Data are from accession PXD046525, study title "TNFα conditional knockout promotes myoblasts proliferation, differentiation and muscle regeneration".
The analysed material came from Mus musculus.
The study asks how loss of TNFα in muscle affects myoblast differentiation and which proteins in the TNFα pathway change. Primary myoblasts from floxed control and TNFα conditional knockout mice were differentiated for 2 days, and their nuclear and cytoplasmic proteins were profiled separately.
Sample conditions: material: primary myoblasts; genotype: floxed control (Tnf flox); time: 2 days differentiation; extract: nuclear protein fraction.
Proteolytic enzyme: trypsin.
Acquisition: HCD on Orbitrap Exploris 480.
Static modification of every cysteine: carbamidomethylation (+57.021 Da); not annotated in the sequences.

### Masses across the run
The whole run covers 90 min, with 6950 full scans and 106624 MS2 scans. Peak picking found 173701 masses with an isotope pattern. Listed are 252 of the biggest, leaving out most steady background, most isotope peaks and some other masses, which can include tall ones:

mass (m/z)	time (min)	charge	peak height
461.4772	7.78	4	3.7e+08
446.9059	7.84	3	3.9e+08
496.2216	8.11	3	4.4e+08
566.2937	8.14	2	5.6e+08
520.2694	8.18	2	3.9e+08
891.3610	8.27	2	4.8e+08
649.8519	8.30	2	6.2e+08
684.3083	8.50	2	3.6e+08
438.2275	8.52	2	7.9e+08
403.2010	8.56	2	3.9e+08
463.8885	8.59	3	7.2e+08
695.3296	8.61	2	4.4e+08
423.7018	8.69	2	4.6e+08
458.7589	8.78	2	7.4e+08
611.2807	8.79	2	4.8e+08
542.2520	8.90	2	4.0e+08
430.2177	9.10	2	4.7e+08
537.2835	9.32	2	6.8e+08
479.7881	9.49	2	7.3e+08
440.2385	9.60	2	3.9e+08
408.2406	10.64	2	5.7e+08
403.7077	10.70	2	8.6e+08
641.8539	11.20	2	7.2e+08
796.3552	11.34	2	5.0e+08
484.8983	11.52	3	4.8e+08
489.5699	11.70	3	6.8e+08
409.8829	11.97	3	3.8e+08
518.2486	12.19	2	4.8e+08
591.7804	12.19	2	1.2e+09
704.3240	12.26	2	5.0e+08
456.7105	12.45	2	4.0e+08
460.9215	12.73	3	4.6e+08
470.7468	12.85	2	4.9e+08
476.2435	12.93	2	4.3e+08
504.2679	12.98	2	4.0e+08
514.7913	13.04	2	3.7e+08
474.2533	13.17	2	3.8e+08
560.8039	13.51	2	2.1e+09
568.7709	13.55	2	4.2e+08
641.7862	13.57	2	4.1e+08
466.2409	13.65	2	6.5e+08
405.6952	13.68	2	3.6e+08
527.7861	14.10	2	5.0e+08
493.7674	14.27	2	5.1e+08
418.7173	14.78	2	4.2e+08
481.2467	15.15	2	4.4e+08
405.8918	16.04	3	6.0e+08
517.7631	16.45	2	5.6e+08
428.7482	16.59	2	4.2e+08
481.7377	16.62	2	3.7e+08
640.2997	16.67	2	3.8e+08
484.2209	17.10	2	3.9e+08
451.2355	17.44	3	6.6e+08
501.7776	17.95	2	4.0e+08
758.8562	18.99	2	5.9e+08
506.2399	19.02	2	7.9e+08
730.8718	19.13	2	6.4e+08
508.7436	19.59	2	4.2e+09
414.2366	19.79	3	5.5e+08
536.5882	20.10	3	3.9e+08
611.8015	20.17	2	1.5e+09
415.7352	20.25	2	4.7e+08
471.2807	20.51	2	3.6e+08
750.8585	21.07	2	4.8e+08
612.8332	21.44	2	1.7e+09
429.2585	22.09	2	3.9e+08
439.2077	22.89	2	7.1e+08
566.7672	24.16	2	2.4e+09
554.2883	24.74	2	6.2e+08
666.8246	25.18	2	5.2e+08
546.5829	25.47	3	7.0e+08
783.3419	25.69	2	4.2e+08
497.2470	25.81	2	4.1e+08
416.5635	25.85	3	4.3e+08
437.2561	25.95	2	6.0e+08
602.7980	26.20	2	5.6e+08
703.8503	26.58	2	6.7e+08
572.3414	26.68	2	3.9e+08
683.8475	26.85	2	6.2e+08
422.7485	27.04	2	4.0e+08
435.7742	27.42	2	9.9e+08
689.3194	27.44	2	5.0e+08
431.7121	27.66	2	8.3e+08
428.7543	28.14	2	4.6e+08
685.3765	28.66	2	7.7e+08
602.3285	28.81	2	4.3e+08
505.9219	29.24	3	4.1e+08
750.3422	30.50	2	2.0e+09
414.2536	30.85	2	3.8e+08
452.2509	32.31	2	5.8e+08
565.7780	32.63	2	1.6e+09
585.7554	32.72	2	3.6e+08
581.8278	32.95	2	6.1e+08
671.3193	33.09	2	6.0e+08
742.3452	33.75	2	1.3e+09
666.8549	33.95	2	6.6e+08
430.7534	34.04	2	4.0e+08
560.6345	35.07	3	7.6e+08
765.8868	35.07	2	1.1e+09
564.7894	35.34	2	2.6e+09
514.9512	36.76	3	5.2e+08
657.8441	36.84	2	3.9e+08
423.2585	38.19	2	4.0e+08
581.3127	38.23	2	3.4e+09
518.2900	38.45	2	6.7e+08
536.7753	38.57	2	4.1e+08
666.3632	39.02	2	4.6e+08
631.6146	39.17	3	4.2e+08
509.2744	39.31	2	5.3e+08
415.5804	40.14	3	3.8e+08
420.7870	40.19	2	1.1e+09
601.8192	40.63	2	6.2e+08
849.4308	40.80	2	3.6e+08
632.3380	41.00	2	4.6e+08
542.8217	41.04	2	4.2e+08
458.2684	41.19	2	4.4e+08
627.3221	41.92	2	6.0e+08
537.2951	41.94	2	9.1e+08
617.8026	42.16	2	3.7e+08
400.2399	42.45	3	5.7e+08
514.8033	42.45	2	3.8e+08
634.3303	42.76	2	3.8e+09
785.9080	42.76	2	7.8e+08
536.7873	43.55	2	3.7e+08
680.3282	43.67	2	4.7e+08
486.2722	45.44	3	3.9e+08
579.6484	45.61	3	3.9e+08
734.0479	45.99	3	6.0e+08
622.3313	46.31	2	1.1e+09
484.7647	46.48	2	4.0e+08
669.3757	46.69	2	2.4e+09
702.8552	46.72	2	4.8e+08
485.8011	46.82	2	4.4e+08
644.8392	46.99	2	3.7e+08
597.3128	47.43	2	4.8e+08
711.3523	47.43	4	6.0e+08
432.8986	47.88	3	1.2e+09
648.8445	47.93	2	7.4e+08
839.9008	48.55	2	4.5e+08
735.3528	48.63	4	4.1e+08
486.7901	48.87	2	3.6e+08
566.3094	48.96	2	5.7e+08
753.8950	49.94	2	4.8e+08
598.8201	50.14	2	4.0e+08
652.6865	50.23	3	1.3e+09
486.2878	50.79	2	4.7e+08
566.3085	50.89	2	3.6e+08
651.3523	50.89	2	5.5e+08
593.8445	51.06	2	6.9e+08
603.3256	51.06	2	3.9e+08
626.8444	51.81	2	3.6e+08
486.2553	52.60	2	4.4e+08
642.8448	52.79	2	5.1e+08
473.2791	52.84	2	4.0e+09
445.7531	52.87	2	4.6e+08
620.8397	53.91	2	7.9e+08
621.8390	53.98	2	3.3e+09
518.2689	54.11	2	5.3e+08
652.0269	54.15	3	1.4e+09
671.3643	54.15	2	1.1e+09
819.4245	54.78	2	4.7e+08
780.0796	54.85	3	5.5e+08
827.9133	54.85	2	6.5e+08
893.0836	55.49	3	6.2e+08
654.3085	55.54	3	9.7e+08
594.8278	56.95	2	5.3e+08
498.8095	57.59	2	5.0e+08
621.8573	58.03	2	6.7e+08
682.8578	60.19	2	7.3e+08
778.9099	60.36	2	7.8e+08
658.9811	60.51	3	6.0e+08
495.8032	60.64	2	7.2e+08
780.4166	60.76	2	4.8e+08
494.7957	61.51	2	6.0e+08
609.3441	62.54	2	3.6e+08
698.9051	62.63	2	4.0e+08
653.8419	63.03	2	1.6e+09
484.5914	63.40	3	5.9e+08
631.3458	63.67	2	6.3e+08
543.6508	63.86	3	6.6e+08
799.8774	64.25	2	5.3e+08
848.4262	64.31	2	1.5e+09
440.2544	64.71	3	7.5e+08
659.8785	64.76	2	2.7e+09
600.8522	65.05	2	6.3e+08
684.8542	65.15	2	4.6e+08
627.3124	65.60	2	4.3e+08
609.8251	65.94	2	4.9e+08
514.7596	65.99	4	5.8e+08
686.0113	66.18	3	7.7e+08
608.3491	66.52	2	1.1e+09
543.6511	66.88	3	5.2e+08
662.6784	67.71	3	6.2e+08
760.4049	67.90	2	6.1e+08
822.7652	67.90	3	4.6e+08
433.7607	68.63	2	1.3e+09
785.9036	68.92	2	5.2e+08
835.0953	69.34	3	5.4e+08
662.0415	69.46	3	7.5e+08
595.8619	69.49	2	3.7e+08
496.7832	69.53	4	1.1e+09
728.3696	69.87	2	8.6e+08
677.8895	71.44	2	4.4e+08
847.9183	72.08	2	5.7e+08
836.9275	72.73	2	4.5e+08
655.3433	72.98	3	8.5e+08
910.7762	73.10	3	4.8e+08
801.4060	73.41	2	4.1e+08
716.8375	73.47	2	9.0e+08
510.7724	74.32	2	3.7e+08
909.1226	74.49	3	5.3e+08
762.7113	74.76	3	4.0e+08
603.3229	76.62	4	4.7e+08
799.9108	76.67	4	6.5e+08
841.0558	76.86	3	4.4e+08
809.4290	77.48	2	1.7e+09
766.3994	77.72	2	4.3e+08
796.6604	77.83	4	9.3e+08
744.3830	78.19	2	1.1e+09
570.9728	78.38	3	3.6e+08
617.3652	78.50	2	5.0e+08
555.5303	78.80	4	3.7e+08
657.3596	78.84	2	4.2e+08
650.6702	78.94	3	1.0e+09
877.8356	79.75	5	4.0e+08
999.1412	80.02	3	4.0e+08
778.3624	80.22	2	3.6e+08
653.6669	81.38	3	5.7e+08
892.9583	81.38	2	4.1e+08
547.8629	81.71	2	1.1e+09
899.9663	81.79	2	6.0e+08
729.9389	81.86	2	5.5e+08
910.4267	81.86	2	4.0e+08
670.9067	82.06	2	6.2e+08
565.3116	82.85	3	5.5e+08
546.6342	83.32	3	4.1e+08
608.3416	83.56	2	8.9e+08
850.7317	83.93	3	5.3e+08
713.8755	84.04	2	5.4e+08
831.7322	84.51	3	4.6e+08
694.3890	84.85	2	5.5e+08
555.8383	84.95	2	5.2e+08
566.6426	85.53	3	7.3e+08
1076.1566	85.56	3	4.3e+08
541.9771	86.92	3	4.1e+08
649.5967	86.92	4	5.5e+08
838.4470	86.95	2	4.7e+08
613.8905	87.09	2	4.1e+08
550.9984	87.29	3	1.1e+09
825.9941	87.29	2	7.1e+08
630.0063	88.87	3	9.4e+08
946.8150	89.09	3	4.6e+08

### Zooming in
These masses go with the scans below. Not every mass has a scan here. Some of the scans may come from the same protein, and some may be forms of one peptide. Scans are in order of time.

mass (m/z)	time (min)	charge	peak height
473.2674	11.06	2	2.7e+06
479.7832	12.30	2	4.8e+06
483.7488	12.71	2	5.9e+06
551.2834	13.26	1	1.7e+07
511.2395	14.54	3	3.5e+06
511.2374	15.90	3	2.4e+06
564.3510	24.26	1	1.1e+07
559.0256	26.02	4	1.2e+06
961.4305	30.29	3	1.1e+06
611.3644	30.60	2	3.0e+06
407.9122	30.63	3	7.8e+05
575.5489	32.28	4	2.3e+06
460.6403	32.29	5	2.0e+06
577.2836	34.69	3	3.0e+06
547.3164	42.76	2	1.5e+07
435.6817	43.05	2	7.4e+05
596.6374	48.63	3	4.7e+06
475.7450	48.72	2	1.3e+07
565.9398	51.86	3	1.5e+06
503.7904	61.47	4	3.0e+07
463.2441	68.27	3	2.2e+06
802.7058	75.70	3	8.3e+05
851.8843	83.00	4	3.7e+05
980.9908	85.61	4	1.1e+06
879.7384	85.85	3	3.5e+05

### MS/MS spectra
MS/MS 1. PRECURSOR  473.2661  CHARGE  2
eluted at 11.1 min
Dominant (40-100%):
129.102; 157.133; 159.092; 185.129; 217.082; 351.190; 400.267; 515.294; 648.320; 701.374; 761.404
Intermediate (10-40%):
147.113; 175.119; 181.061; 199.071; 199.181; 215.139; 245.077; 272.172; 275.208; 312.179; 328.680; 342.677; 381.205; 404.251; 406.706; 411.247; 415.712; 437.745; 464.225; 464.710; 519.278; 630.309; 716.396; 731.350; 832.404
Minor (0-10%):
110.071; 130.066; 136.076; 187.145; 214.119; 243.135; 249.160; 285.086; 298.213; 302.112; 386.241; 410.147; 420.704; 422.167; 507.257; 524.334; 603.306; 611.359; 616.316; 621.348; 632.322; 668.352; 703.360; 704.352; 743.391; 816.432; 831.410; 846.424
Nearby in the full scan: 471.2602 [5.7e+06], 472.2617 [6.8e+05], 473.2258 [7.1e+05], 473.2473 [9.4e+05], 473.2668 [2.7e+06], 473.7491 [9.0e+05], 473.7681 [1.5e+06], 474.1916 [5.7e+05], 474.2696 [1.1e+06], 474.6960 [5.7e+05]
Annotation:
* 147.11 = y1
* 275.21 = y2
* 404.25 = y3
* 519.28 = y4
* 648.32 = y5
* 761.40 = y6
* 381.21 = y6^2
* 437.75 = y7^2
* 185.13 = b2
* 298.21 = b3
* 129.10 = y1-18
* 386.24 = y3-18
* 630.31 = y5-18
* 743.39 = y6-18
* 157.13 = a2
Candidates, best first:
1. ALLEN[+0.9840]EKK (0.99)

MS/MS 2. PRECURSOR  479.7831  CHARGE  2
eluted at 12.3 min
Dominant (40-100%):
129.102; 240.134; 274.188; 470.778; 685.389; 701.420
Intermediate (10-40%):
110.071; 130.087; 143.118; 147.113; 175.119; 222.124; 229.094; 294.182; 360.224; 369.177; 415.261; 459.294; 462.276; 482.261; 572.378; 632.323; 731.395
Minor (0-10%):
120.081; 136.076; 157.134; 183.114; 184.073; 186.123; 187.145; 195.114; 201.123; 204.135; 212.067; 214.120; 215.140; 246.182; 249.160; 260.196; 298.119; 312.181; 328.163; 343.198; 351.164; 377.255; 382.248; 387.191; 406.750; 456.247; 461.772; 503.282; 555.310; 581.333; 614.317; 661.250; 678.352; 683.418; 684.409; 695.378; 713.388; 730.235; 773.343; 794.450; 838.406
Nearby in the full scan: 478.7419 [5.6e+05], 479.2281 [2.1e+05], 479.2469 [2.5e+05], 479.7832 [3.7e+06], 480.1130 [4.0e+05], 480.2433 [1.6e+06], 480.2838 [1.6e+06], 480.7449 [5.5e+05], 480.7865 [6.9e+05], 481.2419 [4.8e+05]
Annotation:
* 147.11 = y1
* 246.18 = y2
* 360.22 = y3
* 459.29 = y4
* 572.38 = y5
* 701.42 = y6
* 415.26 = y7^2
* 387.19 = b3
* 713.39 = b6
* 129.10 = y1-18
* 130.09 = y1-17
* 343.20 = y3-17
* 406.75 = y7-17^2
* 240.13 = b2-18
* 369.18 = b3-18
* 482.26 = b4-18
* 581.33 = b5-18
* 695.38 = b6-18
* 794.45 = b7-18
* 685.39 = a6
* 470.78 = parent-18^2
* 186.12 = int(VN-28)
* 214.12 = int(VN)
* 456.25 = int(ELVN)
Candidates, best first:
1. EKELVNVK (0.99)

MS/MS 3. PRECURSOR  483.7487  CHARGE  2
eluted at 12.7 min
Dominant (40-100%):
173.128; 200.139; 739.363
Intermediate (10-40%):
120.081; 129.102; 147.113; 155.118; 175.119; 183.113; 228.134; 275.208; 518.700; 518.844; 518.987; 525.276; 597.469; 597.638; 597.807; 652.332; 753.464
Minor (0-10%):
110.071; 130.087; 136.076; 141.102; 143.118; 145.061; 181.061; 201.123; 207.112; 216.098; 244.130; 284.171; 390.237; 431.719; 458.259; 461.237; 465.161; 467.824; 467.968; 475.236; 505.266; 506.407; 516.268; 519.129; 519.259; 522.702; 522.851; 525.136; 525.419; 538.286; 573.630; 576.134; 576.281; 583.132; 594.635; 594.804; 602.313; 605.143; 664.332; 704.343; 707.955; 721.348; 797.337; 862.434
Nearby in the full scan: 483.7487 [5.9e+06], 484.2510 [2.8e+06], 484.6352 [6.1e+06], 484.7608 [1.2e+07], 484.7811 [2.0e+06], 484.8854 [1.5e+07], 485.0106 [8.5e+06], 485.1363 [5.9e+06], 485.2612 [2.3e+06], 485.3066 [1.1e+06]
Annotation:
* 147.11 = y1
* 275.21 = y2
* 390.24 = y3
* 505.27 = y4
* 652.33 = y5
* 739.36 = y6
* 228.13 = b2
* 129.10 = y1-18
* 130.09 = y1-17
* 244.13 = y4-18^2
* 721.35 = y6-18
* 200.14 = a2
* 475.24 = parent-17^2
* 465.16 = int(SFN[+0.9840]D)
* 120.08 = immonium F
Candidates, best first:
1. NISFN[+0.9840]DKK (0.98)

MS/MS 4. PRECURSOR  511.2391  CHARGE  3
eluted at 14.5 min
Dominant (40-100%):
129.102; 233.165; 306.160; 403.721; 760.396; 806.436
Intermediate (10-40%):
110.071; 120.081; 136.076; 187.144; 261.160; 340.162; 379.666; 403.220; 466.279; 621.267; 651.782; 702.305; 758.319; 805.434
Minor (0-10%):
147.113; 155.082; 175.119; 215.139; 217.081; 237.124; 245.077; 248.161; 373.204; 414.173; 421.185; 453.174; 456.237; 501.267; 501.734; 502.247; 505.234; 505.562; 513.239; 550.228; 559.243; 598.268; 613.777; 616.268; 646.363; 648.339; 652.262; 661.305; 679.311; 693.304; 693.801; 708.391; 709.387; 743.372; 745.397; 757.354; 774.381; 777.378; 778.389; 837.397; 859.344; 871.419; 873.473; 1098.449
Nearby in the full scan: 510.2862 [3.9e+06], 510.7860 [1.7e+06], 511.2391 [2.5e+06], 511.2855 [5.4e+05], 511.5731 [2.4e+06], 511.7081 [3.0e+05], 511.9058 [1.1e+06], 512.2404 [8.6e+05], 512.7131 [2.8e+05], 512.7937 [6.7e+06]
Annotation:
* 175.12 = y1
* 306.16 = y2
* 421.19 = y3
* 550.23 = y4
* 621.27 = y5
* 758.32 = y6
* 379.67 = y6^2
* 871.42 = y7
* 501.73 = y8^2
* 559.24 = y9^2
* 616.27 = y10^2
* 651.78 = y11^2
* 702.31 = y12^2
* 661.31 = b6
* 774.38 = b7
* 613.78 = b11^2
* 693.30 = y12-18^2
* 757.35 = b7-17
* 505.23 = parent-18^3
* 505.56 = parent-17^3
* 453.17 = int(HAEN[+0.9840])
* 110.07 = immonium H
* 693.80 = y12-18^2 isotope
Candidates, best first:
1. KTANDMIHAEN[+0.9840]MR (0.99)

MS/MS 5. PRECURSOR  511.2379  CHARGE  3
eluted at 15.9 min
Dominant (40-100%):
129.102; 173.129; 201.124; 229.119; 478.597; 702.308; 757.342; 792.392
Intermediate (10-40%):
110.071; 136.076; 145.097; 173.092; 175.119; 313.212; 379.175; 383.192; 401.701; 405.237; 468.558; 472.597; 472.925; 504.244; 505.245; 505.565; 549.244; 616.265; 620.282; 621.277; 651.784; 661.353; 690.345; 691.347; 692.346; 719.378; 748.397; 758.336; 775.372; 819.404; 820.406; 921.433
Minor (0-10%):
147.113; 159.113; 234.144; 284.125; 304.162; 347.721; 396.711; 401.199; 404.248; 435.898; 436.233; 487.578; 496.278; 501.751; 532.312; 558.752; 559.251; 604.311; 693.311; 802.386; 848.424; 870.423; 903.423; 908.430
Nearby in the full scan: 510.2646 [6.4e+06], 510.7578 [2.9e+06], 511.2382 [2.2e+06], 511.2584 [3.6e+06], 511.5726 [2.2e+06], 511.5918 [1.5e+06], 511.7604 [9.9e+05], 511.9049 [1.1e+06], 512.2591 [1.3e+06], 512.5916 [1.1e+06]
Same precursor as scan 4. A modification may sit on another residue here, which would move the fragments between the two sites. The peaks in common include that scan's y1, y10^2, y11^2 and y12^2.
Annotation:
* 175.12 = y1
* 549.24 = y4
* 620.28 = y5
* 757.34 = y6
* 379.18 = y6^2
* 870.42 = y7
* 558.75 = y9^2
* 616.27 = y10^2
* 651.78 = y11^2
* 702.31 = y12^2
* 775.37 = b7
* 758.34 = b7-17
* 505.57 = parent-17^3
* 110.07 = immonium H
* 559.25 = y9^2 isotope
Candidates, best first:
1. KTAN[+0.9840]DMIHAENMR (0.98)

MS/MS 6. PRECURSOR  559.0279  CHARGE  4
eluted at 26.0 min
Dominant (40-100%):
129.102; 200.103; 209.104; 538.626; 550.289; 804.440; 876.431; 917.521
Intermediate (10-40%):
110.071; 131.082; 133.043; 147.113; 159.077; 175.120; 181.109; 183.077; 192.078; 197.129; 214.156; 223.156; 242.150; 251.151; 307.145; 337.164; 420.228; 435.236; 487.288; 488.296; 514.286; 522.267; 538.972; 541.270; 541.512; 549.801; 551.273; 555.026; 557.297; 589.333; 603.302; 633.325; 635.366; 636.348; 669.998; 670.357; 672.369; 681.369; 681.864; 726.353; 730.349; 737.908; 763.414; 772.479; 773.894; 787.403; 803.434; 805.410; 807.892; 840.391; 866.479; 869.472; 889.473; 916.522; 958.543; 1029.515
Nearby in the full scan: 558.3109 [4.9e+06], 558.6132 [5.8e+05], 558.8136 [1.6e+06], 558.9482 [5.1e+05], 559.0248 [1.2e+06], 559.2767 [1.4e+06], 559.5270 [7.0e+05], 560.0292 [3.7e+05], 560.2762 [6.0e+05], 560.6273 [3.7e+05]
Annotation:
* 147.11 = y1
* 307.15 = y2
* 420.23 = y3
* 557.30 = y4
* 869.47 = y7
* 435.24 = y7^2
* 1029.52 = y8
* 807.89 = y14^2
* 541.27 = y19^4
* 209.10 = b2
* 337.16 = b3
* 129.10 = y1-18
* 181.11 = a2
* 110.07 = immonium H
* 133.04 = immonium C(cam)
Candidates, best first:
1. AHQGPKPGCTGLCAQLHLCK (0.90)

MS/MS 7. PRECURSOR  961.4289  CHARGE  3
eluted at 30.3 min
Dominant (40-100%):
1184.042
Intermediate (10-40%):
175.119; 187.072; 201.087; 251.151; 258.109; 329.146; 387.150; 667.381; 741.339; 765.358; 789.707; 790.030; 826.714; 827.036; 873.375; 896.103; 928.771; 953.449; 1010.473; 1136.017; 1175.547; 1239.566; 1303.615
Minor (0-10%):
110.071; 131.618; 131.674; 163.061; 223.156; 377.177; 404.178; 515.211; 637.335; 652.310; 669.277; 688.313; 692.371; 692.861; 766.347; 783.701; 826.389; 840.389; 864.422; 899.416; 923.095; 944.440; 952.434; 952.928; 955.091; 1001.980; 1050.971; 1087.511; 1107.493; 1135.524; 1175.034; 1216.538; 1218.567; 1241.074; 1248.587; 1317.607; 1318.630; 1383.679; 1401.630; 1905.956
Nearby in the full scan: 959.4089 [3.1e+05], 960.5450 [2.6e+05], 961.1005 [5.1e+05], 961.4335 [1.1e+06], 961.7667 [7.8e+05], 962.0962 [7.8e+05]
Annotation:
* 175.12 = y1
* 377.18 = y3
* 873.38 = y7
* 1087.51 = y9
* 1216.54 = y10
* 1317.61 = y11
* 840.39 = y14^2
* 952.93 = y17^2
* 1135.52 = y22^2
* 1184.04 = y23^2
* 187.07 = b2
* 258.11 = b3
* 387.15 = b4
* 515.21 = b5
* 669.28 = b7
* 944.44 = y17-17^2
* 1175.03 = y23-18^2
* 1175.55 = y23-17^2
* 1239.57 = y24-17^2
* 955.09 = parent-18^3
* 201.09 = int(EA)
* 329.15 = int(AEQ)
* 110.07 = immonium H
* 1136.02 = y22^2 isotope
Candidates, best first:
1. GEAEQPGGGGHGPAPQHTETLGFYESDR at M+1 (0.80)
2. GEAEQ[+0.9840]PGGGGHGPAPQHTETLGFYESDR (0.05)

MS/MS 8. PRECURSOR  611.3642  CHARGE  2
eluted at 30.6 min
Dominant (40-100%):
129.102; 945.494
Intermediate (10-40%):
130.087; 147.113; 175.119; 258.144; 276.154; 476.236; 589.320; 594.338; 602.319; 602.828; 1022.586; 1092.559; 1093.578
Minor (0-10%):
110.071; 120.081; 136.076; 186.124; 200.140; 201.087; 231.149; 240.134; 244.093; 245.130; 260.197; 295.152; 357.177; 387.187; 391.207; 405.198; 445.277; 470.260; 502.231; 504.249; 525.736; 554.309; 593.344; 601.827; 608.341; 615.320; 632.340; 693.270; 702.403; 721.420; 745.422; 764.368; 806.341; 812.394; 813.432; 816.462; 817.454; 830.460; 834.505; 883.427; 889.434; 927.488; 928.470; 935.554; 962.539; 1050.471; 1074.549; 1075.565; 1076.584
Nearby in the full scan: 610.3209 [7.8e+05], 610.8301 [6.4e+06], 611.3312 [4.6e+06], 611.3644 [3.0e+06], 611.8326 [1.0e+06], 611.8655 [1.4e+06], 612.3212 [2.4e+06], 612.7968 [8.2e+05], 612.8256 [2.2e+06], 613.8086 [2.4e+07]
Annotation:
* 147.11 = y1
* 260.20 = y2
* 445.28 = y4
* 608.34 = y5
* 721.42 = y6
* 834.51 = y7
* 935.55 = y8
* 1022.59 = y9
* 200.14 = b2
* 962.54 = b9
* 129.10 = y1-18
* 130.09 = y1-17
* 816.46 = b8-18
* 817.45 = b8-17
* 945.49 = b9-17
* 136.08 = immonium Y
Candidates, best first:
1. KASTLLYGQLK (0.99)

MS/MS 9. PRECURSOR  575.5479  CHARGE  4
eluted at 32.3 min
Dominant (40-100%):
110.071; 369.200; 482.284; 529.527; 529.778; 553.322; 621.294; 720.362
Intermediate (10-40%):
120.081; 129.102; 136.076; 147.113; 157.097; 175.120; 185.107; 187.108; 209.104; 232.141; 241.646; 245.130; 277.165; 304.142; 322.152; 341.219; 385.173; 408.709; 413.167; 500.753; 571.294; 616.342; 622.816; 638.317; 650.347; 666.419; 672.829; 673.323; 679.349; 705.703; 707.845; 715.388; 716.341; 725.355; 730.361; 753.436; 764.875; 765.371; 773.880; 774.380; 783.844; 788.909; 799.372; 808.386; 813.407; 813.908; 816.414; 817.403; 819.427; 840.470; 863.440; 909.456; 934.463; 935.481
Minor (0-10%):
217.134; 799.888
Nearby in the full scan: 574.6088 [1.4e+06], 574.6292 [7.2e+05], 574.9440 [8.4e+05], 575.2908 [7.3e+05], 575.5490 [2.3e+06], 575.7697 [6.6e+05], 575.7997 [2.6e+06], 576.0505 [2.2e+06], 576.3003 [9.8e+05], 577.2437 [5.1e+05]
Annotation:
* 175.12 = y1
* 232.14 = y2
* 369.20 = y3
* 185.11 = y3^2
* 482.28 = y4
* 241.65 = y4^2
* 553.32 = y5
* 277.17 = y5^2
* 753.44 = y7
* 840.47 = y8
* 650.35 = y12^2
* 705.70 = y20^3
* 529.53 = y20^4
* 322.15 = b3
* 863.44 = b9
* 500.75 = b10^2
* 622.82 = b12^2
* 730.36 = b14^2
* 773.88 = b15^2
* 909.46 = b18^2
* 304.14 = b3-18
* 764.88 = b15-18^2
* 765.37 = b15-17^2
* 808.39 = b16-18^2
* 157.10 = a2
* 571.29 = parent-17^4
* 209.10 = int(HA)
* 217.13 = int(PF-28)
* 245.13 = int(PF)
* 110.07 = immonium H
* 120.08 = immonium F
* 529.78 = y20^4 isotope
* 774.38 = b15^2 isotope
Candidates, best first:
1. SPHATAQGLHPFSQSSLALHGR (0.99)
Likely also present: ESDVVDVMEK [z=2] - y1 147.11, y5 621.29, y6 720.36, y7 819.43, y8 934.46

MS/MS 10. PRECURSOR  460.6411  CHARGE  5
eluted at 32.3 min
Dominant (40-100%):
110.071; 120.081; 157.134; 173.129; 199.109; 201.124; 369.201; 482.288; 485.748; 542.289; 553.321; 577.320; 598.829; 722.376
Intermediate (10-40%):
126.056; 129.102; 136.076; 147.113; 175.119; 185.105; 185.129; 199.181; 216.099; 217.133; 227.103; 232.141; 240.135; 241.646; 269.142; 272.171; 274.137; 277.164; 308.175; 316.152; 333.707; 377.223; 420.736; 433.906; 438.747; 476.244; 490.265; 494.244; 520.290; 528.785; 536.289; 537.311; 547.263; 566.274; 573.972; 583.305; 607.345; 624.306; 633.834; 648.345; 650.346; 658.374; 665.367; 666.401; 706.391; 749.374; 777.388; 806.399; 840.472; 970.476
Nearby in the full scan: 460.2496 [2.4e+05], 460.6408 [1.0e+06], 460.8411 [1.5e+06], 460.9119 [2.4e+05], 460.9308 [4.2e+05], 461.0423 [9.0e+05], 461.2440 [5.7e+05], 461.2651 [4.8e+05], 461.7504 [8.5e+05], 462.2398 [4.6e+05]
Same neutral mass as scan 9, in a different charge state and at about the same time. Shared peaks include that scan's y3, y3^2, y4, y4^2, y5, y5^2, y8 and y12^2.
Annotation:
* 175.12 = y1
* 232.14 = y2
* 369.20 = y3
* 185.11 = y3^2
* 482.29 = y4
* 241.65 = y4^2
* 553.32 = y5
* 277.16 = y5^2
* 666.40 = y6
* 333.71 = y6^2
* 377.22 = y7^2
* 840.47 = y8
* 420.74 = y8^2
* 650.35 = y12^2
* 433.91 = y12^3
* 536.29 = y15^3
* 494.24 = b5
* 547.26 = b6-18
* 274.14 = b6-18^2
* 308.18 = int(GLH)
* 110.07 = immonium H
* 120.08 = immonium F
Candidates, best first:
1. SPHATAQGLHPFSQSSLALHGR (0.99)

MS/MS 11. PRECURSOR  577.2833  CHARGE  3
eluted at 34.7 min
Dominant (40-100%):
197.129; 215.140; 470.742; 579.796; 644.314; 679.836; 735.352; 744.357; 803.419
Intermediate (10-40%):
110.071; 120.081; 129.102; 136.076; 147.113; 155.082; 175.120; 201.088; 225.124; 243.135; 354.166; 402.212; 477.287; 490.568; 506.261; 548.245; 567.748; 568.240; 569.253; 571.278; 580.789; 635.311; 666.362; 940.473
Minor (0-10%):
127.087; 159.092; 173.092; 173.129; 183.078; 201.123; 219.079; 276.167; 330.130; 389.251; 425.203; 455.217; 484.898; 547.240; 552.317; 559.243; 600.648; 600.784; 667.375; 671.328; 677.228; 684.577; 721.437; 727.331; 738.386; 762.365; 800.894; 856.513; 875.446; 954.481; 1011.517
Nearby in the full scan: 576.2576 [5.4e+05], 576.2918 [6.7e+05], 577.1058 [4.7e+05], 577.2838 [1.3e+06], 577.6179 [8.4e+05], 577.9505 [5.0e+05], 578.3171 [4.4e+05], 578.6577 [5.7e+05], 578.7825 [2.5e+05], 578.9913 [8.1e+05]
Annotation:
* 175.12 = y1
* 276.17 = y2
* 389.25 = y3
* 552.32 = y4
* 666.36 = y5
* 803.42 = y6
* 402.21 = y6^2
* 940.47 = y7
* 470.74 = y7^2
* 1011.52 = y8
* 506.26 = y8^2
* 579.80 = y9^2
* 644.31 = y10^2
* 679.84 = y11^2
* 744.36 = y12^2
* 800.89 = y13^2
* 243.14 = b2
* 635.31 = y10-18^2
* 671.33 = y11-17^2
* 735.35 = y12-18^2
* 225.12 = b2-18
* 354.17 = b3-18
* 425.20 = b4-18
* 215.14 = a2
* 571.28 = parent-18^3
* 173.09 = int(EA-28)
* 183.08 = int(EA-18)
* 201.09 = int(EA)
* 330.13 = int(EAE)
* 110.07 = immonium H
* 120.08 = immonium F
* 136.08 = immonium Y
Candidates, best first:
1. ELEAEFAHHNYLTR (0.99)

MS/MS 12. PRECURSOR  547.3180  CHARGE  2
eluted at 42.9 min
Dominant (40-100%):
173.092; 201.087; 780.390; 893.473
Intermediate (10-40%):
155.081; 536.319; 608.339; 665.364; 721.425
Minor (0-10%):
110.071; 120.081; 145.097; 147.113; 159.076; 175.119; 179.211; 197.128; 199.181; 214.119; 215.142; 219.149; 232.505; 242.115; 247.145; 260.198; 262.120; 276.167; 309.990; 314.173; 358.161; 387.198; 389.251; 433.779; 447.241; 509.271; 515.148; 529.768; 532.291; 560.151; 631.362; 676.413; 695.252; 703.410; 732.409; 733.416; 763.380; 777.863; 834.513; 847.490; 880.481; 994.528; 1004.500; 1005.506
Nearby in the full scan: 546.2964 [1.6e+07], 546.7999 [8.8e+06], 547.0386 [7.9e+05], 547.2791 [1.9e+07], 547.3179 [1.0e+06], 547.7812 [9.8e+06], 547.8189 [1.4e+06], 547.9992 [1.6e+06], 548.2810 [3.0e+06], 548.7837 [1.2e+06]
Against scan 8, this peptide measures about 128.09 Da lighter. Recurring here: scan 8's y1, y2, y5, y6 and y7.
Annotation:
* 147.11 = y1
* 260.20 = y2
* 608.34 = y5
* 721.43 = y6
* 834.51 = y7
* 159.08 = b2
* 242.12 = b3-18
Candidates, best first:
1. ASTLLYGQLK (0.90)

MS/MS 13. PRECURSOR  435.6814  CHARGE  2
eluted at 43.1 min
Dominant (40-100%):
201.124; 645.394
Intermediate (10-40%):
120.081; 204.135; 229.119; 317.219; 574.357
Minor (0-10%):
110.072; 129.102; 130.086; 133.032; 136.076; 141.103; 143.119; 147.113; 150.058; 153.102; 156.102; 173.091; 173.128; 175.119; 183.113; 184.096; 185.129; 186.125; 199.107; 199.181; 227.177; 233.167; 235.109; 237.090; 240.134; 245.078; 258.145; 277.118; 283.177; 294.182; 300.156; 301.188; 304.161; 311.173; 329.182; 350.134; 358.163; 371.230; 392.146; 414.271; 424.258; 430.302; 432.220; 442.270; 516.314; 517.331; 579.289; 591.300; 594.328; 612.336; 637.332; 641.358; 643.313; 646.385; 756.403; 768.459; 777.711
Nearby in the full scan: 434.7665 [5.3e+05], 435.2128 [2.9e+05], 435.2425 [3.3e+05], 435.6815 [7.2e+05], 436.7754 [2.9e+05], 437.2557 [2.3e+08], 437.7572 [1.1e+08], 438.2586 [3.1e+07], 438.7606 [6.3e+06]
Annotation: nothing assigned
Candidates, best first: not identified

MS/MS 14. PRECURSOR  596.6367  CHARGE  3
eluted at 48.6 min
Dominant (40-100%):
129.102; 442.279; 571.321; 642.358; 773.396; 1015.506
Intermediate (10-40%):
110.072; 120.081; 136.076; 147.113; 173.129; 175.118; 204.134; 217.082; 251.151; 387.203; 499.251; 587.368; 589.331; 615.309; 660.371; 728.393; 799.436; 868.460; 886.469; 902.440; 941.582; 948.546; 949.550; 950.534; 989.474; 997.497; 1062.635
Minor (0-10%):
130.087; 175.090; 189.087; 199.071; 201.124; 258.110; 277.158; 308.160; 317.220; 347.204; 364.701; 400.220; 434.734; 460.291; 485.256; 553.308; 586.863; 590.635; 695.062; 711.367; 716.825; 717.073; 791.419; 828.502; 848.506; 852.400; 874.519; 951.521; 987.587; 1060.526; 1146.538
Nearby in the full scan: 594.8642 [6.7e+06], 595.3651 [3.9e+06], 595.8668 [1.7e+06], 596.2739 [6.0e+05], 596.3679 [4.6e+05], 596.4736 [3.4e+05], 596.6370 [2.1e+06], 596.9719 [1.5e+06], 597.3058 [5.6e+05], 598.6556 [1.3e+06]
Annotation:
* 175.12 = y1
* 347.20 = y3
* 460.29 = y4
* 571.32 = y5
* 642.36 = y6
* 773.40 = y7
* 387.20 = y7^2
* 902.44 = y8
* 989.47 = y9
* 615.31 = b5
* 308.16 = b5^2
* 728.39 = b6
* 364.70 = b6^2
* 799.44 = b7
* 400.22 = b7^2
* 886.47 = b8
* 1015.51 = b9
* 1146.54 = b10
* 442.28 = y4-18
* 553.31 = y5-18
* 277.16 = y5-18^2
* 711.37 = b6-17
* 868.46 = b8-18
* 434.73 = b8-18^2
* 997.50 = b9-18
* 499.25 = b9-18^2
* 590.64 = parent-18^3
* 189.09 = int(SE-28)
* 199.07 = int(SE-18)
* 217.08 = int(SE)
* 258.11 = int(QE)
Candidates, best first:
1. KTQEQLASEMAE[-18.0106]LTAR (0.55)
2. KTQEQLASEMAELT[-18.0106]AR (0.30)
Positional isomers that this scan does not fully resolve.

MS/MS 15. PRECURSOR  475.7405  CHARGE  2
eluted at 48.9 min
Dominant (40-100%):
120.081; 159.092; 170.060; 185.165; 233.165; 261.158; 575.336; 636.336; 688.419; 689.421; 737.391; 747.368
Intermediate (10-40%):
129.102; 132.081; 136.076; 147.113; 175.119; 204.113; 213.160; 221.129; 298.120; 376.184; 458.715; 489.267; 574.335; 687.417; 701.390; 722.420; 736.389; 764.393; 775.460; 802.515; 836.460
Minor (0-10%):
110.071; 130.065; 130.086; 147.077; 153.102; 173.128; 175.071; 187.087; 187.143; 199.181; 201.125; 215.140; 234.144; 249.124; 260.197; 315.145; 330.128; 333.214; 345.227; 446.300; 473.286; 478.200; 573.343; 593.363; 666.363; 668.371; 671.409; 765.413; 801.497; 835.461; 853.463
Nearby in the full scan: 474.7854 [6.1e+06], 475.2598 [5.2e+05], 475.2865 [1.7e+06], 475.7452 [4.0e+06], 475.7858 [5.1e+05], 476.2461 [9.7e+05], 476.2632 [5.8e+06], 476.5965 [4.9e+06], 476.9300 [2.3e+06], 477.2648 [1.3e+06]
Annotation:
* 147.11 = y1
* 261.16 = y3
* 376.18 = y4
* 489.27 = y5
* 636.34 = y6
* 764.39 = y7
* 315.15 = b2
* 129.10 = y1-18
* 130.09 = y1-17
* 747.37 = y7-17
* 298.12 = b2-17
* 120.08 = immonium F
* 159.09 = immonium W
Candidates, best first:
1. WQFLDGGK (0.99)

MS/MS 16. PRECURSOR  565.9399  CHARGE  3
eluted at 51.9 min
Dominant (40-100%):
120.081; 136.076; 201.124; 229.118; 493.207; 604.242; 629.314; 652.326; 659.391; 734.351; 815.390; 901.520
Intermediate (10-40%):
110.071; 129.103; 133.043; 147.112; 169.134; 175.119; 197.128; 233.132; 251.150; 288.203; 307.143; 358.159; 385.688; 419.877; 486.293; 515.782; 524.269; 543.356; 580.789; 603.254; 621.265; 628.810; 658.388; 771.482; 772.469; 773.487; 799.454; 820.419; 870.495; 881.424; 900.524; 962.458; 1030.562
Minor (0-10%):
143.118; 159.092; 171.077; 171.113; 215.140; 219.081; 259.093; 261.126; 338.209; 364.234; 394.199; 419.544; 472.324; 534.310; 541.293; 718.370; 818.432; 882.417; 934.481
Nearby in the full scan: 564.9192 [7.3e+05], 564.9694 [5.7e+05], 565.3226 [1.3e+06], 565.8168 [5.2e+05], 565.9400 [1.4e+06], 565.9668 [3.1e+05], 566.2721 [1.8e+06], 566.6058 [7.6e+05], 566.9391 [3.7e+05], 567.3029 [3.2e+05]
Annotation:
* 147.11 = y1
* 307.14 = y2
* 493.21 = y4
* 621.27 = y5
* 734.35 = y6
* 881.42 = y7
* 251.15 = b2
* 364.23 = b3
* 524.27 = b4
* 652.33 = b5
* 815.39 = b6
* 962.46 = b7
* 129.10 = y1-18
* 603.25 = y5-18
* 604.24 = y5-17
* 110.07 = immonium H
* 120.08 = immonium F
* 133.04 = immonium C(cam)
* 136.08 = immonium Y
Candidates, best first:
1. LHICQYFLQGECK (0.99)

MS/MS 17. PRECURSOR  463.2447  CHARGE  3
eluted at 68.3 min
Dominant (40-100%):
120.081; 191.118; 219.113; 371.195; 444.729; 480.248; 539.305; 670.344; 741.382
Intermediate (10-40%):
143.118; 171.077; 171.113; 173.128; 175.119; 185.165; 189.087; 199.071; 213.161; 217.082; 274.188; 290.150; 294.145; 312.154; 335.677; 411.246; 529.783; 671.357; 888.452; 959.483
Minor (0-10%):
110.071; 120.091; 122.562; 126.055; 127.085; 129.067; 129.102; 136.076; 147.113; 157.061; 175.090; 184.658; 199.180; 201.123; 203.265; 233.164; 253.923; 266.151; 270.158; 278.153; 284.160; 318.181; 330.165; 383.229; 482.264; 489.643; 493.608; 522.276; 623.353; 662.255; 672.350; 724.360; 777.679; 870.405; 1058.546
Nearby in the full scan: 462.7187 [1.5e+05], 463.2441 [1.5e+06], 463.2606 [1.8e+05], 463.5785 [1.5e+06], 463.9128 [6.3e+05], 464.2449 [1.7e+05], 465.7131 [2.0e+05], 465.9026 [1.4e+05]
Annotation:
* 175.12 = y1
* 274.19 = y2
* 411.25 = y3
* 539.31 = y4
* 270.16 = y4^2
* 670.34 = y5
* 335.68 = y5^2
* 741.38 = y6
* 371.20 = y6^2
* 888.45 = y7
* 444.73 = y7^2
* 959.48 = y8
* 480.25 = y8^2
* 529.78 = y9^2
* 217.08 = b2
* 330.17 = b3
* 522.28 = y4-17
* 724.36 = y6-17
* 199.07 = b2-18
* 312.15 = b3-18
* 482.26 = b5-18
* 189.09 = a2
* 143.12 = int(VA-28)
* 171.11 = int(VA)
* 173.13 = int(SL-28)
* 185.17 = int(LV-28)
* 191.12 = int(AF-28)
* 201.12 = int(SL)
* 213.16 = int(LV)
* 219.11 = int(AF)
* 290.15 = int(AFA)
* 318.18 = int(VAF)
* 110.07 = immonium H
* 120.08 = immonium F
Candidates, best first:
1. ESLVAFAMQHVR (0.99)

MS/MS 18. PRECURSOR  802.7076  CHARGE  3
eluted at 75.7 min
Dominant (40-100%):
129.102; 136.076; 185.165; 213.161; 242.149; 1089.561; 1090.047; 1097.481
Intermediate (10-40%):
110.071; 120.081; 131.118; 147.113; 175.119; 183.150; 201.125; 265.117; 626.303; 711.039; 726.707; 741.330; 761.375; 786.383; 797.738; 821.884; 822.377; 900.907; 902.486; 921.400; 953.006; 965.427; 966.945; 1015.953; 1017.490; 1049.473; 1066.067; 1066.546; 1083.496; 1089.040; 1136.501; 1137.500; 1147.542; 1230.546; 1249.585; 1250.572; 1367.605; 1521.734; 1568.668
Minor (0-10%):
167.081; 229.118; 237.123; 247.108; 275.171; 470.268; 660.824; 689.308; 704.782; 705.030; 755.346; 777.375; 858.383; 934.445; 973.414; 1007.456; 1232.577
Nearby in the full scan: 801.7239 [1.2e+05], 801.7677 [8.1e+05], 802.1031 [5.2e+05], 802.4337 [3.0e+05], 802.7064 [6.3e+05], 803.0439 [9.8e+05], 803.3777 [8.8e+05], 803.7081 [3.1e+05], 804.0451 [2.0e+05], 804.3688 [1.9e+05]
Annotation:
* 147.11 = y1
* 626.30 = y5
* 741.33 = y6
* 1083.50 = y9
* 1230.55 = y10
* 1367.61 = y11
* 821.88 = y14^2
* 900.91 = y16^2
* 965.43 = y17^2
* 1015.95 = y18^2
* 1097.48 = y19^2
* 213.16 = b2
* 129.10 = y1-18
* 185.17 = a2
* 110.07 = immonium H
* 120.08 = immonium F
* 136.08 = immonium Y
Candidates, best first:
1. IVYTESAAGFHFDNLDFNSMK (0.99)

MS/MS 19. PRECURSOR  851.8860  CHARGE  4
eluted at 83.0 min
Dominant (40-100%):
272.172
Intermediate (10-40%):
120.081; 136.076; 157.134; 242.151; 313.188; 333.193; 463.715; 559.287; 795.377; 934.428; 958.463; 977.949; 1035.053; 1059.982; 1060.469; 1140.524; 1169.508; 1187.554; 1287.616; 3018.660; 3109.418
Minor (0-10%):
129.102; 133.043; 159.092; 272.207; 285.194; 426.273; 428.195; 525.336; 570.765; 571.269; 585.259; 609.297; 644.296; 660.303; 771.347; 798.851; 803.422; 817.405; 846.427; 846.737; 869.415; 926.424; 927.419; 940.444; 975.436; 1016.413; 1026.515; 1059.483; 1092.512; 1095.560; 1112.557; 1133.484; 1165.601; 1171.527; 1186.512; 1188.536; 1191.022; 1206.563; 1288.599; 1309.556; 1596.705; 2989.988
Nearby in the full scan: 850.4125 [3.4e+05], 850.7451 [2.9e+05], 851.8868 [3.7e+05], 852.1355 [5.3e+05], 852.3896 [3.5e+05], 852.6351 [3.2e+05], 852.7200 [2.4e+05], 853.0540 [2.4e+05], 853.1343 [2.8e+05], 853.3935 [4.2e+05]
Annotation:
* 333.19 = y2
* 559.29 = y4
* 803.42 = y6
* 1287.62 = y10
* 934.43 = y14^2
* 977.95 = y15^2
* 1059.48 = y16^2
* 609.30 = b5
* 795.38 = b6
* 926.42 = b7
* 463.72 = b7^2
* 1140.52 = b9
* 570.77 = b9^2
* 644.30 = b10^2
* 129.10 = y1-18
* 120.08 = immonium F
* 133.04 = immonium C(cam)
* 136.08 = immonium Y
* 159.09 = immonium W
* 571.27 = b9^2 isotope
* 1059.98 = y16^2 isotope
Candidates, best first:
1. KHDEVWMVDFYSPWCHPCQVLMPEWK (0.90)

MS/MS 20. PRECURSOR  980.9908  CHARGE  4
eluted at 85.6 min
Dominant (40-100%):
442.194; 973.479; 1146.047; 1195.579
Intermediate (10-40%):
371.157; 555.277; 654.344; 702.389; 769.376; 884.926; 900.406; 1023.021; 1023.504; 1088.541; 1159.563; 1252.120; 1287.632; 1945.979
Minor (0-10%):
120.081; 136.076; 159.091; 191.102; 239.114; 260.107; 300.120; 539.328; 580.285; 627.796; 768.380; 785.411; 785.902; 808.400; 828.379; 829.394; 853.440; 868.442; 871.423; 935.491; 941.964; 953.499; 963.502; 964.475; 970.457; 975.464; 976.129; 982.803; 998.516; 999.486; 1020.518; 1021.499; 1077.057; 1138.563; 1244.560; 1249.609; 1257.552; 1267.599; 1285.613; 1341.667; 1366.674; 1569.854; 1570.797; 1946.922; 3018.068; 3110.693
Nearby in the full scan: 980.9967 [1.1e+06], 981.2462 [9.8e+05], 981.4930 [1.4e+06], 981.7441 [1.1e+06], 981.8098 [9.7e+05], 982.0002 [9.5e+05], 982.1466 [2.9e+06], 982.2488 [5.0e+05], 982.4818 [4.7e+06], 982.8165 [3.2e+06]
Annotation:
* 1159.56 = y9
* 580.29 = y9^2
* 785.41 = y13^2
* 1020.52 = y17^2
* 1077.06 = y18^2
* 239.11 = b2
* 627.80 = b11^2
* 828.38 = b14^2
* 884.93 = b15^2
* 136.08 = immonium Y
Candidates, best first:
1. THGVDHLTYTELCQLLLQNDPSLLPDICLHYNK (0.60)

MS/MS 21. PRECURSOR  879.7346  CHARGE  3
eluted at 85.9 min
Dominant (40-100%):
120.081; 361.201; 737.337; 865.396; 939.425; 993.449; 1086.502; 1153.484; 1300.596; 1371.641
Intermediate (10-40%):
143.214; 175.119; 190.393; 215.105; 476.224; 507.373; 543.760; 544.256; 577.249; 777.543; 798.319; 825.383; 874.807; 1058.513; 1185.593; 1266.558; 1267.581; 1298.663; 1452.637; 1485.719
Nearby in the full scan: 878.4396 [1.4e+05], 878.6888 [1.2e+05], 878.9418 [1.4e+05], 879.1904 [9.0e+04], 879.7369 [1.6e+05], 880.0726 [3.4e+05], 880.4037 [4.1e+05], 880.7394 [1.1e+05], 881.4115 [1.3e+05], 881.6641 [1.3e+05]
Annotation:
* 175.12 = y1
* 361.20 = y2
* 476.22 = y3
* 737.34 = y5
* 865.40 = y6
* 993.45 = y7
* 1153.48 = y8
* 577.25 = y8^2
* 1266.56 = y9
* 1452.64 = y11
* 825.38 = b8
* 939.43 = b9
* 1086.50 = b10
* 543.76 = b10^2
* 1300.60 = b12
* 1371.64 = b13
* 120.08 = immonium F
* 544.26 = b10^2 isotope
Candidates, best first:
1. [-17.0265]-QLFHGTSANFVDAICQQNFDWR (0.99)

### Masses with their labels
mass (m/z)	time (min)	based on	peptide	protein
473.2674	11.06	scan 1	ALLEN[+0.9840]EKK	Msn
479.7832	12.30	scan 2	EKELVNVK	Meox2
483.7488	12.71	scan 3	NISFN[+0.9840]DKK	Msn (or a close relative)
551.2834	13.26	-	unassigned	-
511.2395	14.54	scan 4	KTANDMIHAEN[+0.9840]MR	Msn
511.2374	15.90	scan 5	KTAN[+0.9840]DMIHAENMR	Msn
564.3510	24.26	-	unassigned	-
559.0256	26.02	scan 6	AHQGPKPGCTGLCAQLHLCK	Parp12
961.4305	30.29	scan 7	GEAEQPGGGGHGPAPQHTETLGFYESDR at M+1 (modification uncertain)	Tapt1
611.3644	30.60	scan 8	KASTLLYGQLK	Dnajc10
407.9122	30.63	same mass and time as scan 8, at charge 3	KASTLLYGQLK	Dnajc10
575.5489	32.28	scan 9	SPHATAQGLHPFSQSSLALHGR	Meox2
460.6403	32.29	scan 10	SPHATAQGLHPFSQSSLALHGR	Meox2
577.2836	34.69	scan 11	ELEAEFAHHNYLTR	Meox2 (or a close relative)
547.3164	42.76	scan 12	ASTLLYGQLK	Dnajc10
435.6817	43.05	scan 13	unassigned	-
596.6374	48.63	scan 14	KTQEQLASEMAE[-18.0106]LTAR (site uncertain)	Msn
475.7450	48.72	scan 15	WQFLDGGK	Parp12
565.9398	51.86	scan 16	LHICQYFLQGECK	Parp12
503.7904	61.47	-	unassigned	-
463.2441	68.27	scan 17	ESLVAFAMQHVR	Dnajc10
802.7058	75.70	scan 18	IVYTESAAGFHFDNLDFNSMK	Parp12
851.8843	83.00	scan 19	KHDEVWMVDFYSPWCHPCQVLMPEWK	Dnajc10
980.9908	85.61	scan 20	THGVDHLTYTELCQLLLQNDPSLLPDICLHYNK (uncertain)	Parp12, if the peptide is right
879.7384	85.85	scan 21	[-17.0265]-QLFHGTSANFVDAICQQNFDWR	Parp12

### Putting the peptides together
- Scans 1, 3, 4, 5 and 14: 4 peptides of Moesin (Msn, P26041). These scans cover residues 247-254, 321-328, 412-427 and 538-550 of its 577 residues. 1 of the peptides could also come from a close relative.
- Scans 2, 9, 10 and 11: 3 peptides of Homeobox protein MOX-2 (Meox2, P32443). These scans cover residues 11-32, 200-213 and 255-262 of its 303 residues. 1 of the peptides could also come from a close relative.
- Scans 6, 15, 16, 18 and 21: 5 peptides of Protein mono-ADP-ribosyltransferase PARP12 (Parp12, Q8BZ20). These scans cover residues 86-105, 187-199, 311-318, 340-360 and 571-592 of its 711 residues. Scan 20 may belong here too.
- Scans 8, 12, 17 and 19: 4 peptides of DnaJ homolog subfamily C member 10 (Dnajc10, Q9DC23). These scans cover residues 223-234, 492-502 and 574-599 of its 793 residues.